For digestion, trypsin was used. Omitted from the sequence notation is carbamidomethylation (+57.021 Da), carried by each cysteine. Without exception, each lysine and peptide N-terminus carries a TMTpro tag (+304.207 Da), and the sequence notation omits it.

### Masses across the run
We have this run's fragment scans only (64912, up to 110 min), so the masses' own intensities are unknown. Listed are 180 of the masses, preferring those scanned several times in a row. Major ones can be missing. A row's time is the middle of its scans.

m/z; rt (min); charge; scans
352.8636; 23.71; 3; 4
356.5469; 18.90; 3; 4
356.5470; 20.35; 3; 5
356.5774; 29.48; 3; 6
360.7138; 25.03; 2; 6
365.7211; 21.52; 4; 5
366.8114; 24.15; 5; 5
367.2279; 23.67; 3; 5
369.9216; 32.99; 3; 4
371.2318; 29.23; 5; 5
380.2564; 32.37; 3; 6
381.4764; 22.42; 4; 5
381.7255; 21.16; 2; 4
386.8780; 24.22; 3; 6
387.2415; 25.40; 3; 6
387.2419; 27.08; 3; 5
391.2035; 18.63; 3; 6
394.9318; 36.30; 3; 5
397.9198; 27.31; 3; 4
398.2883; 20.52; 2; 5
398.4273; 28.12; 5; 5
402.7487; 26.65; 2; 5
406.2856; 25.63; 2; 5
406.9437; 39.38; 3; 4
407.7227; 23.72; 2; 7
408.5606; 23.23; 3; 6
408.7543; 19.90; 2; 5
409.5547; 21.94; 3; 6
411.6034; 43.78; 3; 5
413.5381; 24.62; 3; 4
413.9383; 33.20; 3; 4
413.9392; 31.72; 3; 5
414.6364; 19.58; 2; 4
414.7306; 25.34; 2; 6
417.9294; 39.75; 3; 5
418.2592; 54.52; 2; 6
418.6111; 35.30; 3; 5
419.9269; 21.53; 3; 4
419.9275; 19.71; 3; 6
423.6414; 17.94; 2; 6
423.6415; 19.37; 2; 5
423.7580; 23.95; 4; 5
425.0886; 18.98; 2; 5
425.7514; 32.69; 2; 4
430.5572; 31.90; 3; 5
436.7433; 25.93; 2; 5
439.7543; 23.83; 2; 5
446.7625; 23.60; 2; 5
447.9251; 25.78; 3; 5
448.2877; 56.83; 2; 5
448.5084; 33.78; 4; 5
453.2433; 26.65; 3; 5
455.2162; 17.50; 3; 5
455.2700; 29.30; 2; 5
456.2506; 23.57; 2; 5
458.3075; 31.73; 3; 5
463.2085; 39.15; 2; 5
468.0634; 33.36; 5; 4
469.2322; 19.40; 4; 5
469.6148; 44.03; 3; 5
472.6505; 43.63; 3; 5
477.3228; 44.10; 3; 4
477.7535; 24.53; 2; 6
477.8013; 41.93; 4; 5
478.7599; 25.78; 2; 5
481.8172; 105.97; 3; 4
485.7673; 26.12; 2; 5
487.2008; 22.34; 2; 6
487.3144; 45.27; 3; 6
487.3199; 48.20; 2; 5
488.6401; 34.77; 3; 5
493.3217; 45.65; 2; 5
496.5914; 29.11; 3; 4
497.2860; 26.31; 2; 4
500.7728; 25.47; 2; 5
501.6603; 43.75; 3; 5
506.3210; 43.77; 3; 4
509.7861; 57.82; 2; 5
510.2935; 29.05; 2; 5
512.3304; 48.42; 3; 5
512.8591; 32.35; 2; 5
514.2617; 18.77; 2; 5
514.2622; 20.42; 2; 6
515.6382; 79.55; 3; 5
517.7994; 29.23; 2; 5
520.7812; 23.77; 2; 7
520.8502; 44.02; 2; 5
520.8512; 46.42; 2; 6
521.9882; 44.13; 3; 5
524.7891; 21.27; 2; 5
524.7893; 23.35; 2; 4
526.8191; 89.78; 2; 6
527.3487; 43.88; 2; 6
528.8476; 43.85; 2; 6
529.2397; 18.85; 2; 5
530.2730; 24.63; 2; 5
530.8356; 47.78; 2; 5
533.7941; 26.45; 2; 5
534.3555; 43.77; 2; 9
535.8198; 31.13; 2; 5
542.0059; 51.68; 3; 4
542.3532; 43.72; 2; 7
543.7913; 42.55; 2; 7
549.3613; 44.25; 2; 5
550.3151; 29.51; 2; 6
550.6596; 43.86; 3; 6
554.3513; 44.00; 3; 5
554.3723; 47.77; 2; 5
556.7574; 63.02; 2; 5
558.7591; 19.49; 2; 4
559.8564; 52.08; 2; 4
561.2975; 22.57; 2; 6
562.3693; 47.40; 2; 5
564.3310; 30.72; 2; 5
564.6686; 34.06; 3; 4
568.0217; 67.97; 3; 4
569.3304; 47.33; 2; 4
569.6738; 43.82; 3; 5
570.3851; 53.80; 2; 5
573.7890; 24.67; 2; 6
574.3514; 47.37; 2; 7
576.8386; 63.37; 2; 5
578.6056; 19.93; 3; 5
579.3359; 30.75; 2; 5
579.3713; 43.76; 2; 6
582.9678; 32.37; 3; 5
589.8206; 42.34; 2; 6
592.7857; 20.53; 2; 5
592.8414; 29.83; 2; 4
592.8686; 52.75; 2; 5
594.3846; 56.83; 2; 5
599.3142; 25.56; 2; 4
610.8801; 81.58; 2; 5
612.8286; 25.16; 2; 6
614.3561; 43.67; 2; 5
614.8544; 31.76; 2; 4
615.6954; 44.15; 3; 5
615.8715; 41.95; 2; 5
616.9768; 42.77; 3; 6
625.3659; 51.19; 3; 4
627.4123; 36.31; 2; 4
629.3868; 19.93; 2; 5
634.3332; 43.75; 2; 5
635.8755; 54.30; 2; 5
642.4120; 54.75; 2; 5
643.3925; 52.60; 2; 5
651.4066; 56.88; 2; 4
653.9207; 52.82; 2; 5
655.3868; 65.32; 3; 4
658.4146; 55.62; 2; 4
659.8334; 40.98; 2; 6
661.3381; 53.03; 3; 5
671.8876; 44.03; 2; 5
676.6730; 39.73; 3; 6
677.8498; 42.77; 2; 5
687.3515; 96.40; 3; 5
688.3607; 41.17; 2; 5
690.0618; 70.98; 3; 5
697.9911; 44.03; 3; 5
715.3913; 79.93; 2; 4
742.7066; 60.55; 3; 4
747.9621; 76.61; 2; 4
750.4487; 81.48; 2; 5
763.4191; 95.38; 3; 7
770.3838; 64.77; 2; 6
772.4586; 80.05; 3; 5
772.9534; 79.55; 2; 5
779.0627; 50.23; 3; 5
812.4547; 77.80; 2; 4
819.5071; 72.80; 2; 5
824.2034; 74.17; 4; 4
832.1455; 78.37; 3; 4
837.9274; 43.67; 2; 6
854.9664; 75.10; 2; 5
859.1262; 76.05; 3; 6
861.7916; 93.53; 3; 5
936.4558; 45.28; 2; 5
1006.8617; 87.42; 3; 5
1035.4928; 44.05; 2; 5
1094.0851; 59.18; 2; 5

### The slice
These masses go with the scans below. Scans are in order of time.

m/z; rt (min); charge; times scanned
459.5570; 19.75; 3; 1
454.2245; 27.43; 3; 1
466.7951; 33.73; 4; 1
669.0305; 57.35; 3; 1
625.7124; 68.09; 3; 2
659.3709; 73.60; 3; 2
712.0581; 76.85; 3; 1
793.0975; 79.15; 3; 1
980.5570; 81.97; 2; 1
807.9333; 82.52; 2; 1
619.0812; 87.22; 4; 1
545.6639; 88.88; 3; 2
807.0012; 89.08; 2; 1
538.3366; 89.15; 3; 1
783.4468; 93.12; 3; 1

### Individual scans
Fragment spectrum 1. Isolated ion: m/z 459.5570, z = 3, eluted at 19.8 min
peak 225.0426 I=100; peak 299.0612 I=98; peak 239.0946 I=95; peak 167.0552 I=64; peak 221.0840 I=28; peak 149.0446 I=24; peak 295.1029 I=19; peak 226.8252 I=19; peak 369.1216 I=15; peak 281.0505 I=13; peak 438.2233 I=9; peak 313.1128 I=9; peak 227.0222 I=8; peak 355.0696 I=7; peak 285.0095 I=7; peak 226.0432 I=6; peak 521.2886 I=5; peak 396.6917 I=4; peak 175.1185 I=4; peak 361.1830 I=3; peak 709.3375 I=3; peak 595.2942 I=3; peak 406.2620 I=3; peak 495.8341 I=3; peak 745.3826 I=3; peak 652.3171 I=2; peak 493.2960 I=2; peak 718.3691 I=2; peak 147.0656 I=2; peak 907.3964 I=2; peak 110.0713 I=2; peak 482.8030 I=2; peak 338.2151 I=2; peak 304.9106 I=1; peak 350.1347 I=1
Best match: TDM[+15.9949]GGPHADR (very likely, 90%)
Fragment ions: H immonium at 110.0713 | y1 at 175.1185 | y3 at 361.1830 | b1 at 406.2620 | precursor-64^3 at 438.2233 | a2 at 493.2960 | b2 at 521.2886 | y5 at 595.2942 | y6 at 652.3171 | y7 at 709.3375 | b5-64 at 718.3691 | y9-64 at 907.3964

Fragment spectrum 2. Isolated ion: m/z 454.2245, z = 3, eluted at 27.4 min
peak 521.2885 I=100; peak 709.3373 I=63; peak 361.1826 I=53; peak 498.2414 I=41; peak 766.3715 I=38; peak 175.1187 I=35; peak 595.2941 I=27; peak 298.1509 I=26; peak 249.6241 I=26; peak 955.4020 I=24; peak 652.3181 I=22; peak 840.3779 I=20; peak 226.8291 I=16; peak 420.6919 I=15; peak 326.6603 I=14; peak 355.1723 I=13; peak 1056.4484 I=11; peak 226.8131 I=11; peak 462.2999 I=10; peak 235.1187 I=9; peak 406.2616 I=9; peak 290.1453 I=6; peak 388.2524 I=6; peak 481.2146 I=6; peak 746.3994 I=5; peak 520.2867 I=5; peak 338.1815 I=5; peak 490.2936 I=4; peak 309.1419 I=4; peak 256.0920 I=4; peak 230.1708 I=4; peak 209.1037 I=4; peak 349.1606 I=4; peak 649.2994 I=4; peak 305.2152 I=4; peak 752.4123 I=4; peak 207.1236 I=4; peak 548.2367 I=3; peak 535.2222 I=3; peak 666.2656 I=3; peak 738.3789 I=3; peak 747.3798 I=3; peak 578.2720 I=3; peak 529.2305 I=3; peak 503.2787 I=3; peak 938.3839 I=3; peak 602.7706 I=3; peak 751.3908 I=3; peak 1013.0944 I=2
Against scan 1, the neutral mass is about 16.00 Da lighter. Shared peaks include that scan's b1, b2, y1, y3 and y5.
Best match: TDMGGPHADR (near certain, 99%)
Fragment ions: y1 at 175.1187 | int(PH-28) at 207.1236 | int(HA) at 209.1037 | int(PH) at 235.1187 | y4^2 at 249.6241 | y2 at 290.1453 | y5^2 at 298.1509 | cleaved tag at 305.2152 | y6^2 at 326.6603 | int(GGPH) at 349.1606 | y7^2 at 355.1723 | y3 at 361.1826 | b1 at 406.2616 | y8^2 at 420.6919 | y4-17 at 481.2146 | y4 at 498.2414 | b2-18 at 503.2787 | b2 at 521.2885 | y5-17 at 578.2720 | y5 at 595.2941 | a5 at 738.3789 | b5 at 766.3715 | y8 at 840.3779 | y9-17 at 938.3839 | y9 at 955.4020

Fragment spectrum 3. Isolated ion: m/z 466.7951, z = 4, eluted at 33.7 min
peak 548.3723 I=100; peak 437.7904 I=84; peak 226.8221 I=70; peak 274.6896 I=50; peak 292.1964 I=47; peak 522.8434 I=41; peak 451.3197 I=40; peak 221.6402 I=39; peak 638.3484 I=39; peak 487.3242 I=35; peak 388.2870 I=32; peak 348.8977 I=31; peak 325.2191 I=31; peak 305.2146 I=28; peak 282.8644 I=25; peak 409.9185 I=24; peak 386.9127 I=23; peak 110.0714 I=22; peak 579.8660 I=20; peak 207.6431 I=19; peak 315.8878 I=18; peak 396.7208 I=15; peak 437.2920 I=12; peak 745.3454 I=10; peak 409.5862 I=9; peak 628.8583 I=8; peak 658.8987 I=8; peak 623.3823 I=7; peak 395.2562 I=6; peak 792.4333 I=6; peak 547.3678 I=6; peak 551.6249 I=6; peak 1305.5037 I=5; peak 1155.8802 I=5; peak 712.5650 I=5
Best match: HKVANSAPK (near certain, 99%)
Fragment ions: H immonium at 110.0714 | b1^2 at 221.6402 | y2^2 at 274.6896 | b2^3 at 292.1964 | cleaved tag at 305.2146 | b3^3 at 325.2191 | b4^3 at 348.8977 | b5^3 at 386.9127 | b2^2 at 437.7904 | y1 at 451.3197 | b3^2 at 487.3242 | b4^2 at 522.8434 | y2 at 548.3723 | b5^2 at 579.8660 | b6^2 at 623.3823 | b7^2 at 658.8987

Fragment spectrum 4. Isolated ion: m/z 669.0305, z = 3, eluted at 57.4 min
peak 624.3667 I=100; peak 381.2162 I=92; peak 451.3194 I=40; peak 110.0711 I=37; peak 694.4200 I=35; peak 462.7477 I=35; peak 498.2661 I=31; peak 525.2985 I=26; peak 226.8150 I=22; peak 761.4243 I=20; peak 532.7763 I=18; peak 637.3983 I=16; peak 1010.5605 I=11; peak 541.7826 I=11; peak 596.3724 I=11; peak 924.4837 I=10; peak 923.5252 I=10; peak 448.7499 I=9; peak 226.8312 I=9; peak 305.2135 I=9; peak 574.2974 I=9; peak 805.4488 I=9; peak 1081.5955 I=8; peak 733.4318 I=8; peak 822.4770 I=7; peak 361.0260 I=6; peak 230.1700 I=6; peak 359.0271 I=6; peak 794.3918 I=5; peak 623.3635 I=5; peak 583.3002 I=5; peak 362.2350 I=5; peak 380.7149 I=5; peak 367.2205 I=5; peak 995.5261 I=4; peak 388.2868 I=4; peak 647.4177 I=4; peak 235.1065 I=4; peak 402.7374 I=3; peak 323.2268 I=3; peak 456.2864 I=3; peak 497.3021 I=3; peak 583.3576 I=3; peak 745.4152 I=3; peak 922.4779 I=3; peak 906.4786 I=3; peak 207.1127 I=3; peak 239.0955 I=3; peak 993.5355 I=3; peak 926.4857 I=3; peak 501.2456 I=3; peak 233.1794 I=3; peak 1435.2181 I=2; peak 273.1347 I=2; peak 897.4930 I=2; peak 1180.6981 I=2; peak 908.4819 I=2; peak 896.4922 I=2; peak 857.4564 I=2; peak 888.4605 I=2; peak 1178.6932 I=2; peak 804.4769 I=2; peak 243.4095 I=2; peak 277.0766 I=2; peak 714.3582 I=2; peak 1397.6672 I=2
Best match: GYVHYASTQGWK (near certain, 99%)
Fragment ions: H immonium at 110.0711 | int(YA-28) at 207.1127 | int(YA) at 235.1065 | cleaved tag at 305.2135 | b1 at 362.2350 | b4^2 at 381.2162 | y1 at 451.3194 | b5^2 at 462.7477 | a2 at 497.3021 | b6^2 at 498.2661 | b2 at 525.2985 | b7-18^2 at 532.7763 | b7^2 at 541.7826 | b8-18^2 at 583.3002 | a3 at 596.3724 | b3 at 624.3667 | y2 at 637.3983 | y3 at 694.4200 | a4 at 733.4318 | b4 at 761.4243 | y4-17 at 805.4488 | y4 at 822.4770 | a5 at 896.4922 | a5+i at 897.4930 | b5-18 at 906.4786 | y5 at 923.5252 | b5 at 924.4837 | y6-17 at 993.5355 | b6 at 995.5261 | y6 at 1010.5605 | y7 at 1081.5955

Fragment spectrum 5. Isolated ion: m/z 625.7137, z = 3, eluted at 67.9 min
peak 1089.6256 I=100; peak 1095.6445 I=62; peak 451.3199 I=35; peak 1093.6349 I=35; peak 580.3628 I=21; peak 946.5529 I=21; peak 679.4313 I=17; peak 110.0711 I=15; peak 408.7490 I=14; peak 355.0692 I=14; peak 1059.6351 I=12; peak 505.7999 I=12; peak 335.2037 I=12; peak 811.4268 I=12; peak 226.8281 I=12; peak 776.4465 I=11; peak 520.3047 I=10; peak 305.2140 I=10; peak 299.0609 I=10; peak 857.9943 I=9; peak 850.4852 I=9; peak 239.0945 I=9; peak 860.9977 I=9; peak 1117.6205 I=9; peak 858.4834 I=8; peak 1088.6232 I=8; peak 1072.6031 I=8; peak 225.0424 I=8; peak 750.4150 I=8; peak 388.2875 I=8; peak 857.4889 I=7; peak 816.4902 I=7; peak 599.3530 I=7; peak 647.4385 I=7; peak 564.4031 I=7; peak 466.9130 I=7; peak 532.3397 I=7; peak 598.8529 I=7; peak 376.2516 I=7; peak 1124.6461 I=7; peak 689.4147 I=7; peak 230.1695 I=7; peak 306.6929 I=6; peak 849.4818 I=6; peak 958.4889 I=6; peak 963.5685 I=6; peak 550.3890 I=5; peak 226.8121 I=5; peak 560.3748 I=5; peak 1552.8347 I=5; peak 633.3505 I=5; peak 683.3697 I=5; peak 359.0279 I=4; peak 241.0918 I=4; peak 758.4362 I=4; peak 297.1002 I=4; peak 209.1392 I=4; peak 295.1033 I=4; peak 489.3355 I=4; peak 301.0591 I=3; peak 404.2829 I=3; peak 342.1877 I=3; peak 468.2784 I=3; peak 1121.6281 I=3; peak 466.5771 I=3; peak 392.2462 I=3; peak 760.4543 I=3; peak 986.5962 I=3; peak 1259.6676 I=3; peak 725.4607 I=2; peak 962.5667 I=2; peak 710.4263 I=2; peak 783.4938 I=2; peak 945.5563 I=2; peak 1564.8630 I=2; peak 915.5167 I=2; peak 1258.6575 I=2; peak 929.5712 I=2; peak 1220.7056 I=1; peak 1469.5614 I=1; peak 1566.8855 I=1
Best match: AIAESIGIHVEK (near certain, 99%)
Fragment ions: H immonium at 110.0711 | cleaved tag at 305.2140 | b1 at 376.2516 | y4^2 at 408.7490 | y1 at 451.3199 | b2 at 489.3355 | b3 at 560.3748 | y2 at 580.3628 | b9^2 at 598.8529 | b9^2+i at 599.3530 | y3 at 679.4313 | b4 at 689.4147 | b5-18 at 758.4362 | b5 at 776.4465 | y4 at 816.4902 | y5 at 929.5712 | b7 at 946.5529 | y6 at 986.5962 | b8 at 1059.6351

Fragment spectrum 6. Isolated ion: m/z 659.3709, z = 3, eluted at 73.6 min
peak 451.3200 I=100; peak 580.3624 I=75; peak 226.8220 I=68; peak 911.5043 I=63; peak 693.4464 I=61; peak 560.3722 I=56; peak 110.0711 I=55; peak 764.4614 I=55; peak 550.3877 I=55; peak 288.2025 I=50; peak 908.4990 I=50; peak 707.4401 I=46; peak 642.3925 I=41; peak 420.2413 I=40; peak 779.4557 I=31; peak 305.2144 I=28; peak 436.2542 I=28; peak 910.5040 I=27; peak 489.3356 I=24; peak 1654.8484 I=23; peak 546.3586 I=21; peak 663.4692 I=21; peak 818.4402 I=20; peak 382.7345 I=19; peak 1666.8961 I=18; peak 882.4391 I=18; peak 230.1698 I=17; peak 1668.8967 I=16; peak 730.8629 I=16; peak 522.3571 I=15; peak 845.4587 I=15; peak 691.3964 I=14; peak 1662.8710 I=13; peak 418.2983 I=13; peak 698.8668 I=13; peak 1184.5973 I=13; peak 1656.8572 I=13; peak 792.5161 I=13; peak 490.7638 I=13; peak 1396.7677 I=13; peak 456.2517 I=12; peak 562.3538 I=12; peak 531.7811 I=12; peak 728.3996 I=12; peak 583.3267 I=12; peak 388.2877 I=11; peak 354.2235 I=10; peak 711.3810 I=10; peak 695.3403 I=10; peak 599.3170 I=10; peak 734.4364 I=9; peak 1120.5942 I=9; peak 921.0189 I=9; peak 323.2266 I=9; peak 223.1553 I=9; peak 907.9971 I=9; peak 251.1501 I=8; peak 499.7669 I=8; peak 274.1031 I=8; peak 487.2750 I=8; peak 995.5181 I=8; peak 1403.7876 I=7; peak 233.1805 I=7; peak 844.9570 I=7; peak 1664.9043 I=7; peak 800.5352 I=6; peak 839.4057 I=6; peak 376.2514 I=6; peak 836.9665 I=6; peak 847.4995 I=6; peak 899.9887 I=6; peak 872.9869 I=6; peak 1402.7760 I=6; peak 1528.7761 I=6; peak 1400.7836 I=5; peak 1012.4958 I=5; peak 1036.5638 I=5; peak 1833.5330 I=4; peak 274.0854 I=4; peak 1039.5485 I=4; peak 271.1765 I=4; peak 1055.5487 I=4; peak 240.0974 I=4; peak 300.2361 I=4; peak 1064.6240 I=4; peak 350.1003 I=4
Best match: LAAFGM[+15.9949]SGEVIEK (near certain, 99%)
Fragment ions: int(SGE) at 274.1031 | cleaved tag at 305.2144 | b1 at 418.2983 | y1 at 451.3200 | b2 at 489.3356 | b3 at 560.3722 | y2-18 at 562.3538 | y2 at 580.3624 | y3 at 693.4464 | b4 at 707.4401 | b5 at 764.4614 | y4 at 792.5161 | b6-64 at 847.4995 | b6 at 911.5043 | b8 at 1055.5487 | b9-64 at 1120.5942 | b9 at 1184.5973

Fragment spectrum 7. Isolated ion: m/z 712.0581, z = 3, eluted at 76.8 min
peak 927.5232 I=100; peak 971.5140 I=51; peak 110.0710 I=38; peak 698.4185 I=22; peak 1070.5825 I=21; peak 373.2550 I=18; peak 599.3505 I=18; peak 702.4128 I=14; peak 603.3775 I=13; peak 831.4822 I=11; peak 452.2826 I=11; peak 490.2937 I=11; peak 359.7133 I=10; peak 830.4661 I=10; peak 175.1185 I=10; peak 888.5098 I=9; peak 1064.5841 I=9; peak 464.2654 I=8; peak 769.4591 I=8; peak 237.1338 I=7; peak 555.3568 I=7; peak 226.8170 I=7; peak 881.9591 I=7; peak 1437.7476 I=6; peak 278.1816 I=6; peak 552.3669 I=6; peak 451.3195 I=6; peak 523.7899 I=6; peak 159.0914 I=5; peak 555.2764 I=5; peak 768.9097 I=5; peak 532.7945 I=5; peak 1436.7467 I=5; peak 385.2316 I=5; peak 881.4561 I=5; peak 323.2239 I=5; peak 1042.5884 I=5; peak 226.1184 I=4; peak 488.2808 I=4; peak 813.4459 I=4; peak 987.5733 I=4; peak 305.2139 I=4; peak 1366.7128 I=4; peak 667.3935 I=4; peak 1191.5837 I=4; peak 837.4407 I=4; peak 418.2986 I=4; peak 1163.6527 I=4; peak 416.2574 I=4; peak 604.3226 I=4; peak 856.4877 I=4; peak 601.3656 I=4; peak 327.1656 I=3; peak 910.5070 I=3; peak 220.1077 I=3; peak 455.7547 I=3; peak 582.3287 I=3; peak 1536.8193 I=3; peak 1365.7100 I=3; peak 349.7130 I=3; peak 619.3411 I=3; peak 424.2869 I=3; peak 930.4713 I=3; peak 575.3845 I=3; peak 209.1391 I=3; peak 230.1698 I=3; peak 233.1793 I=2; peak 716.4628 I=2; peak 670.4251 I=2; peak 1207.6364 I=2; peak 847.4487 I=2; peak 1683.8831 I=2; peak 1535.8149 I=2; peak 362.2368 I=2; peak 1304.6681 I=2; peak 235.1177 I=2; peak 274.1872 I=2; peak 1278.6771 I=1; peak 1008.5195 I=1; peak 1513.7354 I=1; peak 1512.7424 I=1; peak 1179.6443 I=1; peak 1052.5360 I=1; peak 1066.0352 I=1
Best match: FFVASDVHPQTLDVVR (near certain, 99%)
Fragment ions: H immonium at 110.0710 | y1 at 175.1185 | int(VH-28) at 209.1391 | int(PQ) at 226.1184 | int(HP) at 235.1177 | int(VH) at 237.1338 | y2 at 274.1872 | cleaved tag at 305.2139 | int(PQT) at 327.1656 | y3 at 373.2550 | a1 at 424.2869 | b1 at 452.2826 | y8-17^2 at 455.7547 | y8^2 at 464.2654 | y4 at 488.2808 | y9-18^2 at 523.7899 | y9^2 at 532.7945 | int(PQTLD) at 555.2764 | y10^2 at 582.3287 | b2 at 599.3505 | y5 at 601.3656 | b8^2 at 604.3226 | a3 at 670.4251 | b3 at 698.4185 | y6 at 702.4128 | b4 at 769.4591 | y7-17 at 813.4459 | y7 at 830.4661 | b5 at 856.4877 | b13^2 at 881.4561 | b13^2+i at 881.9591 | y8 at 927.5232 | b6 at 971.5140 | a7 at 1042.5884 | y9 at 1064.5841 | b7 at 1070.5825 | y10 at 1163.6527 | a8 at 1179.6443 | b8 at 1207.6364 | y11 at 1278.6771 | y12 at 1365.7100 | y12+i at 1366.7128 | y13 at 1436.7467 | y13+i at 1437.7476 | y14 at 1535.8149 | y14+i at 1536.8193

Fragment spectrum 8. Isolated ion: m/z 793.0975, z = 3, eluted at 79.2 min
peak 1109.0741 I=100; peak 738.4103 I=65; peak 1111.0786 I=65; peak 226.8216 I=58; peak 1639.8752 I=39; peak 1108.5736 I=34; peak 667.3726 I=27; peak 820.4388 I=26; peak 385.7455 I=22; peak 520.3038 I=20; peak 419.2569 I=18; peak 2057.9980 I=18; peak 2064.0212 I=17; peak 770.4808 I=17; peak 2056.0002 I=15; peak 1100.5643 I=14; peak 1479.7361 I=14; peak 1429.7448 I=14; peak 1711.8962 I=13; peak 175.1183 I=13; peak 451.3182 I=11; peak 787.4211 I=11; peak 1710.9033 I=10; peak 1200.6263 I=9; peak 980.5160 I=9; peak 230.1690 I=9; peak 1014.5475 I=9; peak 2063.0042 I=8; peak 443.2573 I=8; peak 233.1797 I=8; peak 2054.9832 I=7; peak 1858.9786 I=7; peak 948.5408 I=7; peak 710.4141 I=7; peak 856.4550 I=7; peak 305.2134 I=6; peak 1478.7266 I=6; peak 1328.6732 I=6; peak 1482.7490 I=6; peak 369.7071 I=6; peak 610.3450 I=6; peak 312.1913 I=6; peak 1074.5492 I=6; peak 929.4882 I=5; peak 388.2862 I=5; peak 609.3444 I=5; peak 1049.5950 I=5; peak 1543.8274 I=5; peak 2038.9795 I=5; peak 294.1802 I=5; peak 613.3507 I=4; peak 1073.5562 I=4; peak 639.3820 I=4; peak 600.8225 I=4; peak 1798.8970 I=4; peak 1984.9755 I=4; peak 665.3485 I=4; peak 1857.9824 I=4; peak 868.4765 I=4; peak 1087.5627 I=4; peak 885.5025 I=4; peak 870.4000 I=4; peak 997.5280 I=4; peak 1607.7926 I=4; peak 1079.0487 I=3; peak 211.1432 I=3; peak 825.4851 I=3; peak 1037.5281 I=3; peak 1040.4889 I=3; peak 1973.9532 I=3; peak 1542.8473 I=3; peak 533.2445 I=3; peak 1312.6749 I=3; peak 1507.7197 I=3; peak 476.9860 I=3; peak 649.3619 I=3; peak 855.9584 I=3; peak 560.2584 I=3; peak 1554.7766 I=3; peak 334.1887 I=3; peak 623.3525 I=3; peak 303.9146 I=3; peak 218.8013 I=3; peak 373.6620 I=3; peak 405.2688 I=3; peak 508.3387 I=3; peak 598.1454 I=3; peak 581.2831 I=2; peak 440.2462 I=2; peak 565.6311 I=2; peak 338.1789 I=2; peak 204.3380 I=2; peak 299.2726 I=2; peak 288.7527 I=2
Best match: NTFAPLTQWEDKYR (near certain, 99%)
Fragment ions: y1 at 175.1183 | int(PLT-18) at 294.1802 | cleaved tag at 305.2134 | int(PLT) at 312.1913 | y2 at 338.1789 | y3^2 at 385.7455 | b1 at 419.2569 | int(PLTQ) at 440.2462 | y4^2 at 443.2573 | b2 at 520.3038 | y6^2 at 600.8225 | a3 at 639.3820 | b3-18 at 649.3619 | b3 at 667.3726 | a4 at 710.4141 | b4 at 738.4103 | y3 at 770.4808 | precursor-17^3 at 787.4211 | y10^2 at 820.4388 | y11^2 at 855.9584 | y4-17 at 868.4765 | y4 at 885.5025 | y12^2 at 929.4882 | b6 at 948.5408 | y5-17 at 997.5280 | y5 at 1014.5475 | b7 at 1049.5950 | y6 at 1200.6263 | y7 at 1328.6732 | y8 at 1429.7448 | b11 at 1607.7926 | y10 at 1639.8752 | y11 at 1710.9033 | y11+i at 1711.8962 | y12 at 1857.9824 | y12+i at 1858.9786

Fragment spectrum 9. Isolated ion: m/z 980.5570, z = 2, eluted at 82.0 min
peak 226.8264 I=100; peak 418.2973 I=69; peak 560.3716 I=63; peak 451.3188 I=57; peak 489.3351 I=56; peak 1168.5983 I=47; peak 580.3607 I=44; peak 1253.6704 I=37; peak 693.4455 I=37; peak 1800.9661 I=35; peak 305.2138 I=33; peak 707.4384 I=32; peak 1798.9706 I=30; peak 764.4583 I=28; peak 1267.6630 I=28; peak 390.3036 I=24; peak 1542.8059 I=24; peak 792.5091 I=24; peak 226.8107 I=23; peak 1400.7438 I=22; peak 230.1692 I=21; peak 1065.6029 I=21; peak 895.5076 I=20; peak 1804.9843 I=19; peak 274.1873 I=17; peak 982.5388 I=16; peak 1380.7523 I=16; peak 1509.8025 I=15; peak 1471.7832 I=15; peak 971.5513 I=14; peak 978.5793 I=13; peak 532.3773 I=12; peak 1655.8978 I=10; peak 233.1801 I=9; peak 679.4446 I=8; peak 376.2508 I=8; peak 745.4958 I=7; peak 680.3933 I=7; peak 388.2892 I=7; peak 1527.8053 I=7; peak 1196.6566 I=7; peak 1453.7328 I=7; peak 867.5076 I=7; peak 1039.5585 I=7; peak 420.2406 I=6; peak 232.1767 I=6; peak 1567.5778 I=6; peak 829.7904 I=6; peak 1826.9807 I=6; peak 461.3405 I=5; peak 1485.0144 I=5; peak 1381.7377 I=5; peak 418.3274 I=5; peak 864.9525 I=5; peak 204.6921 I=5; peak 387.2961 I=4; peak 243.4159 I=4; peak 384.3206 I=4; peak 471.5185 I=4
Compared with scan 6, this peptide measures about 15.99 Da lighter. The peaks in common include that scan's b2, b3, b4, b5, y1, y2, y3 and y4. Moved by the same mass: that scan's b6 to 895.5076, b8 to 1039.5585, b9 to 1168.5983.
Best match: LAAFGMSGEVIEK (near certain, 99%)
Fragment ions: cleaved tag at 305.2138 | a1 at 390.3036 | b1 at 418.2973 | y1 at 451.3188 | a2 at 461.3405 | b2 at 489.3351 | a3 at 532.3773 | b3 at 560.3716 | y2 at 580.3607 | a4 at 679.4446 | y3 at 693.4455 | b4 at 707.4384 | b5 at 764.4583 | y4 at 792.5091 | a6 at 867.5076 | b6 at 895.5076 | precursor-18^2 at 971.5513 | y6 at 978.5793 | b7 at 982.5388 | b8 at 1039.5585 | y7 at 1065.6029 | b9 at 1168.5983 | y8 at 1196.6566 | y9 at 1253.6704 | b10 at 1267.6630 | b11 at 1380.7523 | y10 at 1400.7438 | y11 at 1471.7832 | b12 at 1509.8025 | y12 at 1542.8059

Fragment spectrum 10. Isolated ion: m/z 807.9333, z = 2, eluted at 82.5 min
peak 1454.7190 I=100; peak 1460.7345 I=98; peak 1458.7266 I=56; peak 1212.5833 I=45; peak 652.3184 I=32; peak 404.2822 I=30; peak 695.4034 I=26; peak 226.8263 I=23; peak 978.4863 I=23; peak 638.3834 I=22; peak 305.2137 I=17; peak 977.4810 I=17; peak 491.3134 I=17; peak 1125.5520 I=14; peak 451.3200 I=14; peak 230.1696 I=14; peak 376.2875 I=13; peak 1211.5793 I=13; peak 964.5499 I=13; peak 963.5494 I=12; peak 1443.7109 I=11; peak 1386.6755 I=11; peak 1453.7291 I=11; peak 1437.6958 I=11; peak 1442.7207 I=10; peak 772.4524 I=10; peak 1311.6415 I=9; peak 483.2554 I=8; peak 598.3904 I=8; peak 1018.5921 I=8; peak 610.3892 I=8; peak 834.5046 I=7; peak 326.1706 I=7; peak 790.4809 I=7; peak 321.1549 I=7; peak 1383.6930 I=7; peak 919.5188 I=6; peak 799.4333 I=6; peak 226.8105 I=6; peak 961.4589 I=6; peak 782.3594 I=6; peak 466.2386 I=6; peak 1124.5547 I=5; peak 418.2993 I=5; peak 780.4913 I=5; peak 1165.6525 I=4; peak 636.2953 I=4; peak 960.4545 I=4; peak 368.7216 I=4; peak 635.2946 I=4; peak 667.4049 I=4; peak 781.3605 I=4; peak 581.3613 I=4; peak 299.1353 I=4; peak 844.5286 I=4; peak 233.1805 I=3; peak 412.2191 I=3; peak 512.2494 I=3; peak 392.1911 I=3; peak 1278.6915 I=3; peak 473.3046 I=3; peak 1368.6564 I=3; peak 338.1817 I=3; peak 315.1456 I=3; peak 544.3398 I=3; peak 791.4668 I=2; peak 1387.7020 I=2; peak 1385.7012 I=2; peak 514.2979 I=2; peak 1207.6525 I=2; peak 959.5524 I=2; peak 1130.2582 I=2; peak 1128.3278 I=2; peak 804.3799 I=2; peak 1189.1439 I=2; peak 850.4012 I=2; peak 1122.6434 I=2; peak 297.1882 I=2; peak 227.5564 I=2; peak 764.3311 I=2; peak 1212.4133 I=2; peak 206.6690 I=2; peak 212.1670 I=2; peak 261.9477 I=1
Best match: VSFPVEWGAYR (near certain, 99%)
Fragment ions: cleaved tag at 305.2137 | int(WGA) at 315.1456 | y2-17 at 321.1549 | int(PVE) at 326.1706 | y2 at 338.1817 | a1 at 376.2875 | y3-17 at 392.1911 | b1 at 404.2822 | y4 at 466.2386 | b2-18 at 473.3046 | b2 at 491.3134 | int(PVEW) at 512.2494 | a3 at 610.3892 | y5-17 at 635.2946 | b3 at 638.3834 | y5 at 652.3184 | y6-17 at 764.3311 | y6 at 781.3605 | b5 at 834.5046 | y8-17 at 960.4545 | b6 at 963.5494 | b6+i at 964.5499 | y8 at 977.4810 | y9 at 1124.5547 | y10 at 1211.5793

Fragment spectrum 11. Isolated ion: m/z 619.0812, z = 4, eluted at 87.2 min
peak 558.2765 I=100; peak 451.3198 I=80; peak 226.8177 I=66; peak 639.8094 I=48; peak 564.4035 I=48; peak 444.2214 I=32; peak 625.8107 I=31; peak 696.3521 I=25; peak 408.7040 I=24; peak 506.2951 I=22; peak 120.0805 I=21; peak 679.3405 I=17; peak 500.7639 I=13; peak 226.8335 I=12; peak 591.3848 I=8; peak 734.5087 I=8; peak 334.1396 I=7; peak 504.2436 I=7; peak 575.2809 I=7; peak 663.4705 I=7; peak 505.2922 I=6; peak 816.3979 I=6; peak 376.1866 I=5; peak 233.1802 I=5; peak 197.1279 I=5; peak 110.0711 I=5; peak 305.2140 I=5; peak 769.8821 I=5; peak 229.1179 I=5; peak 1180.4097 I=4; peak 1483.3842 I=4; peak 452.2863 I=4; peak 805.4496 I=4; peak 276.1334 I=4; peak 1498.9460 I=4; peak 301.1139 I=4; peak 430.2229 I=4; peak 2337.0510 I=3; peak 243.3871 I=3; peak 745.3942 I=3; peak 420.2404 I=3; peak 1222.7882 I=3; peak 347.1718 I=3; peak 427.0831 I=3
Best match: DMQHALDYLFADGQLK (near certain, 99%)
Fragment ions: H immonium at 110.0711 | F immonium at 120.0805 | int(LD) at 229.1179 | int(DGQ) at 301.1139 | cleaved tag at 305.2140 | int(FAD) at 334.1396 | b4^2 at 408.7040 | b1 at 420.2404 | b5^2 at 444.2214 | y1 at 451.3198 | b6^2 at 500.7639 | b7^2 at 558.2765 | y2 at 564.4035 | b8^2 at 639.8094 | b3 at 679.3405 | b9^2 at 696.3521 | b10^2 at 769.8821 | b4 at 816.3979

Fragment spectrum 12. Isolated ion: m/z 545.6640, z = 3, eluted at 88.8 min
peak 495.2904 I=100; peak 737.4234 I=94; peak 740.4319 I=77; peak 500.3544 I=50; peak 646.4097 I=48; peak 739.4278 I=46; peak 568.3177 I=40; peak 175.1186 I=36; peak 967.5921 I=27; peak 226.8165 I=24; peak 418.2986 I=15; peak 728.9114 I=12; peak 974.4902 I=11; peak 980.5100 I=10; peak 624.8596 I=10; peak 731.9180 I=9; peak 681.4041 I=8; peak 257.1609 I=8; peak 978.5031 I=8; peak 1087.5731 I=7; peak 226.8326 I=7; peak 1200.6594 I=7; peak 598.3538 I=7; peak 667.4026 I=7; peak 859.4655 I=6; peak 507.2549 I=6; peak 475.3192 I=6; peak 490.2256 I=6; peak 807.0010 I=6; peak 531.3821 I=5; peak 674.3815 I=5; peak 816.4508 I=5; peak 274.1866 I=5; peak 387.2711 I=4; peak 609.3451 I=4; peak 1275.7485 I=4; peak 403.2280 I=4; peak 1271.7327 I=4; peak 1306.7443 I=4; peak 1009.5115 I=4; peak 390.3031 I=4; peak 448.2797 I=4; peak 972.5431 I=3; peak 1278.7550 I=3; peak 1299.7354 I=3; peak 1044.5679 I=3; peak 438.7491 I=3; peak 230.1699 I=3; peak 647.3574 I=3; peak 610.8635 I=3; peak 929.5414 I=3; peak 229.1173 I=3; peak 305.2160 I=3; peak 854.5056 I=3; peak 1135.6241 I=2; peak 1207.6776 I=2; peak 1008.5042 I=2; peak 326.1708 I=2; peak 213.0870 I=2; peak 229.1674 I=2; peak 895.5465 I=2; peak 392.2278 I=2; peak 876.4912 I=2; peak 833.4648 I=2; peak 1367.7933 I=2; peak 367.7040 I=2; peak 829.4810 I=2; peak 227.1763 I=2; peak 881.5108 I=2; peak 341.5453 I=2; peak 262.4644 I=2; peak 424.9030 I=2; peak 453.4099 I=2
Best match: LLDLAAPDIIVR, carrying a sodium ion in place of a proton (+21.982 Da) at an undetermined site (very likely, 90%)
Fragment ions: y1 at 175.1186 | y2-17 at 257.1609 | y2 at 274.1866 | cleaved tag at 305.2160 | y3 at 387.2711 | a1 at 390.3031 | y7^2 at 403.2280 | b1 at 418.2986 | y8^2 at 438.7491 | y9^2 at 495.2904 | y4 at 500.3544 | b2 at 531.3821 | y11^2 at 609.3451 | b3 at 646.4097 | y8-17 at 859.4655 | y8 at 876.4912 | y9-17 at 972.5431 | y10-17 at 1087.5731 | b8 at 1135.6241 | y11-17 at 1200.6594

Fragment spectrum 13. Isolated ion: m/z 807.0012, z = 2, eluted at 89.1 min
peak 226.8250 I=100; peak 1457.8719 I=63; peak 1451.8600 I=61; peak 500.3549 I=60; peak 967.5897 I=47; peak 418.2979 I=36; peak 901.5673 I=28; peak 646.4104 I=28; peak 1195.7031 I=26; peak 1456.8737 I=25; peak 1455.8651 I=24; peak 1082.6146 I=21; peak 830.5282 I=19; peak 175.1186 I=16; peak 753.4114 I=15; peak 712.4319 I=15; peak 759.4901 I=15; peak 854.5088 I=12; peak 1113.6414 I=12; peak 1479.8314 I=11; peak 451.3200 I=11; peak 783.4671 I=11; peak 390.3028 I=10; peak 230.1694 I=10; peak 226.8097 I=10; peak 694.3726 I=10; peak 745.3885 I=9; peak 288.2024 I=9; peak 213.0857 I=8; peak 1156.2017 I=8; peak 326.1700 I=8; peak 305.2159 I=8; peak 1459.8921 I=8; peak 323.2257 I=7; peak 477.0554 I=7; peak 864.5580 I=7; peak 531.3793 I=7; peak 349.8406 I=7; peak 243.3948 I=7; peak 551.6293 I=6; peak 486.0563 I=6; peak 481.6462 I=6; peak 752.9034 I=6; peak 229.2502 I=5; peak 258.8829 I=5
Compared with scan 12, the neutral mass is about 21.98 Da lighter. Recurring here: that scan's b1, b2, b3, y1 and y4. Moved by the same mass: scan 12's b8 to 1113.6414, y8 to 854.5088.
Best match: LLDLAAPDIIVR (near certain, 99%)
Fragment ions: y1 at 175.1186 | int(PD) at 213.0857 | cleaved tag at 305.2159 | int(PDI) at 326.1700 | a1 at 390.3028 | b1 at 418.2979 | y4 at 500.3549 | b2 at 531.3793 | b3 at 646.4104 | y6 at 712.4319 | b4 at 759.4901 | y7 at 783.4671 | b5 at 830.5282 | y8 at 854.5088 | b6 at 901.5673 | y9 at 967.5897 | y10 at 1082.6146 | b8 at 1113.6414 | y11 at 1195.7031

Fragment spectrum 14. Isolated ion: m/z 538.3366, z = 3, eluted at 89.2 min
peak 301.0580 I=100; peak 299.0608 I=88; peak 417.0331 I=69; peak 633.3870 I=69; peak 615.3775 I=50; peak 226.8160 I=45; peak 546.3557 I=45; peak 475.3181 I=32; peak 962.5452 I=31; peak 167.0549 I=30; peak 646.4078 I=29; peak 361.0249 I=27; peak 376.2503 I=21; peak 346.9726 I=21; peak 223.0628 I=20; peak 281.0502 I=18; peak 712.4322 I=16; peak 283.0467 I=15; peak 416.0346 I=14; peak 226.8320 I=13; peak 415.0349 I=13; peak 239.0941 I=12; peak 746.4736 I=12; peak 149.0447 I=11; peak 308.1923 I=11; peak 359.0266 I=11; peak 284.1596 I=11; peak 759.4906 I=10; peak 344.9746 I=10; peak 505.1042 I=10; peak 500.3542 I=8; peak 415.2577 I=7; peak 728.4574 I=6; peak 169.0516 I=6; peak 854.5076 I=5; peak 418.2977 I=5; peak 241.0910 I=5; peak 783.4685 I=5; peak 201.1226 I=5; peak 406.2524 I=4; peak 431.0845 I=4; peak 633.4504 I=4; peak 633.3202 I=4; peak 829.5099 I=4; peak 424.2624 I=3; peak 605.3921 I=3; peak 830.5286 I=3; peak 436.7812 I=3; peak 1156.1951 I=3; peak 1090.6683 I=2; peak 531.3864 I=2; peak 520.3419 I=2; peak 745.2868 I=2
Same neutral mass as scan 13, at another charge and at about the same time. The peaks in common include that scan's b2, b3, b4, b5, y4, y6, y7 and y8.
Best match: LLDLAAPDIIVR (near certain, 99%)
Fragment ions: y5^2 at 308.1923 | b1 at 418.2977 | y4 at 500.3542 | b2 at 531.3864 | y5 at 615.3775 | b3 at 646.4078 | y6 at 712.4322 | b4 at 759.4906 | y7 at 783.4685 | b5 at 830.5286 | y8 at 854.5076

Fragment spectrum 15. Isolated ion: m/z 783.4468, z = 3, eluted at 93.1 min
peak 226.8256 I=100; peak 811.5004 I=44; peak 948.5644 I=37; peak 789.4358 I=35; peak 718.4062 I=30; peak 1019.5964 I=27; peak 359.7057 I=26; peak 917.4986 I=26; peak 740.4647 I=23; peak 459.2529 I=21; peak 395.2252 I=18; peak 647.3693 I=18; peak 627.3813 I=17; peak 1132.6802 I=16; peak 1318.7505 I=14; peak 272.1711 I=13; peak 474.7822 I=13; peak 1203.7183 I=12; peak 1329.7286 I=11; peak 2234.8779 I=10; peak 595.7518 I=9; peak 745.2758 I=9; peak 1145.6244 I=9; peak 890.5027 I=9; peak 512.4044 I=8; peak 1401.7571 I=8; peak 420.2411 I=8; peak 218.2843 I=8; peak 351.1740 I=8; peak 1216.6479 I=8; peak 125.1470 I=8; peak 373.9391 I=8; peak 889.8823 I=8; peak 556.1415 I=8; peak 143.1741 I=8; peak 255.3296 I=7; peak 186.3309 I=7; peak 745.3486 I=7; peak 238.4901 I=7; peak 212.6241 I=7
Best match: DLNAAQLDALAHALLEIPR (near certain, 99%)
Fragment ions: y2 at 272.1711 | b1 at 420.2411 | y8^2 at 474.7822 | y5 at 627.3813 | b3 at 647.3693 | b4 at 718.4062 | y6 at 740.4647 | b5 at 789.4358 | y7 at 811.5004 | b6 at 917.4986 | y8 at 948.5644 | y9 at 1019.5964 | y10 at 1132.6802 | y11 at 1203.7183 | b9 at 1216.6479 | y12 at 1318.7505 | b10 at 1329.7286

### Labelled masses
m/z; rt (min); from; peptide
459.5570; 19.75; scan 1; TDM[+15.9949]GGPHADR
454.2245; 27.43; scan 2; TDMGGPHADR
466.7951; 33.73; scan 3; HKVANSAPK
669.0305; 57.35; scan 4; GYVHYASTQGWK
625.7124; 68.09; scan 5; AIAESIGIHVEK
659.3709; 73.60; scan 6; LAAFGM[+15.9949]SGEVIEK
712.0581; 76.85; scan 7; FFVASDVHPQTLDVVR
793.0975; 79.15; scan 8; NTFAPLTQWEDKYR
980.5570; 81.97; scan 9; LAAFGMSGEVIEK
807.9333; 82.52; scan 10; VSFPVEWGAYR
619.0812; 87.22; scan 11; DMQHALDYLFADGQLK
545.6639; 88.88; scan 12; LLDLAAPDIIVR + a sodium ion in place of a proton (+21.982 Da) (site open)
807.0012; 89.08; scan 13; LLDLAAPDIIVR
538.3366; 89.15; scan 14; LLDLAAPDIIVR
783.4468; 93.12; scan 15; DLNAAQLDALAHALLEIPR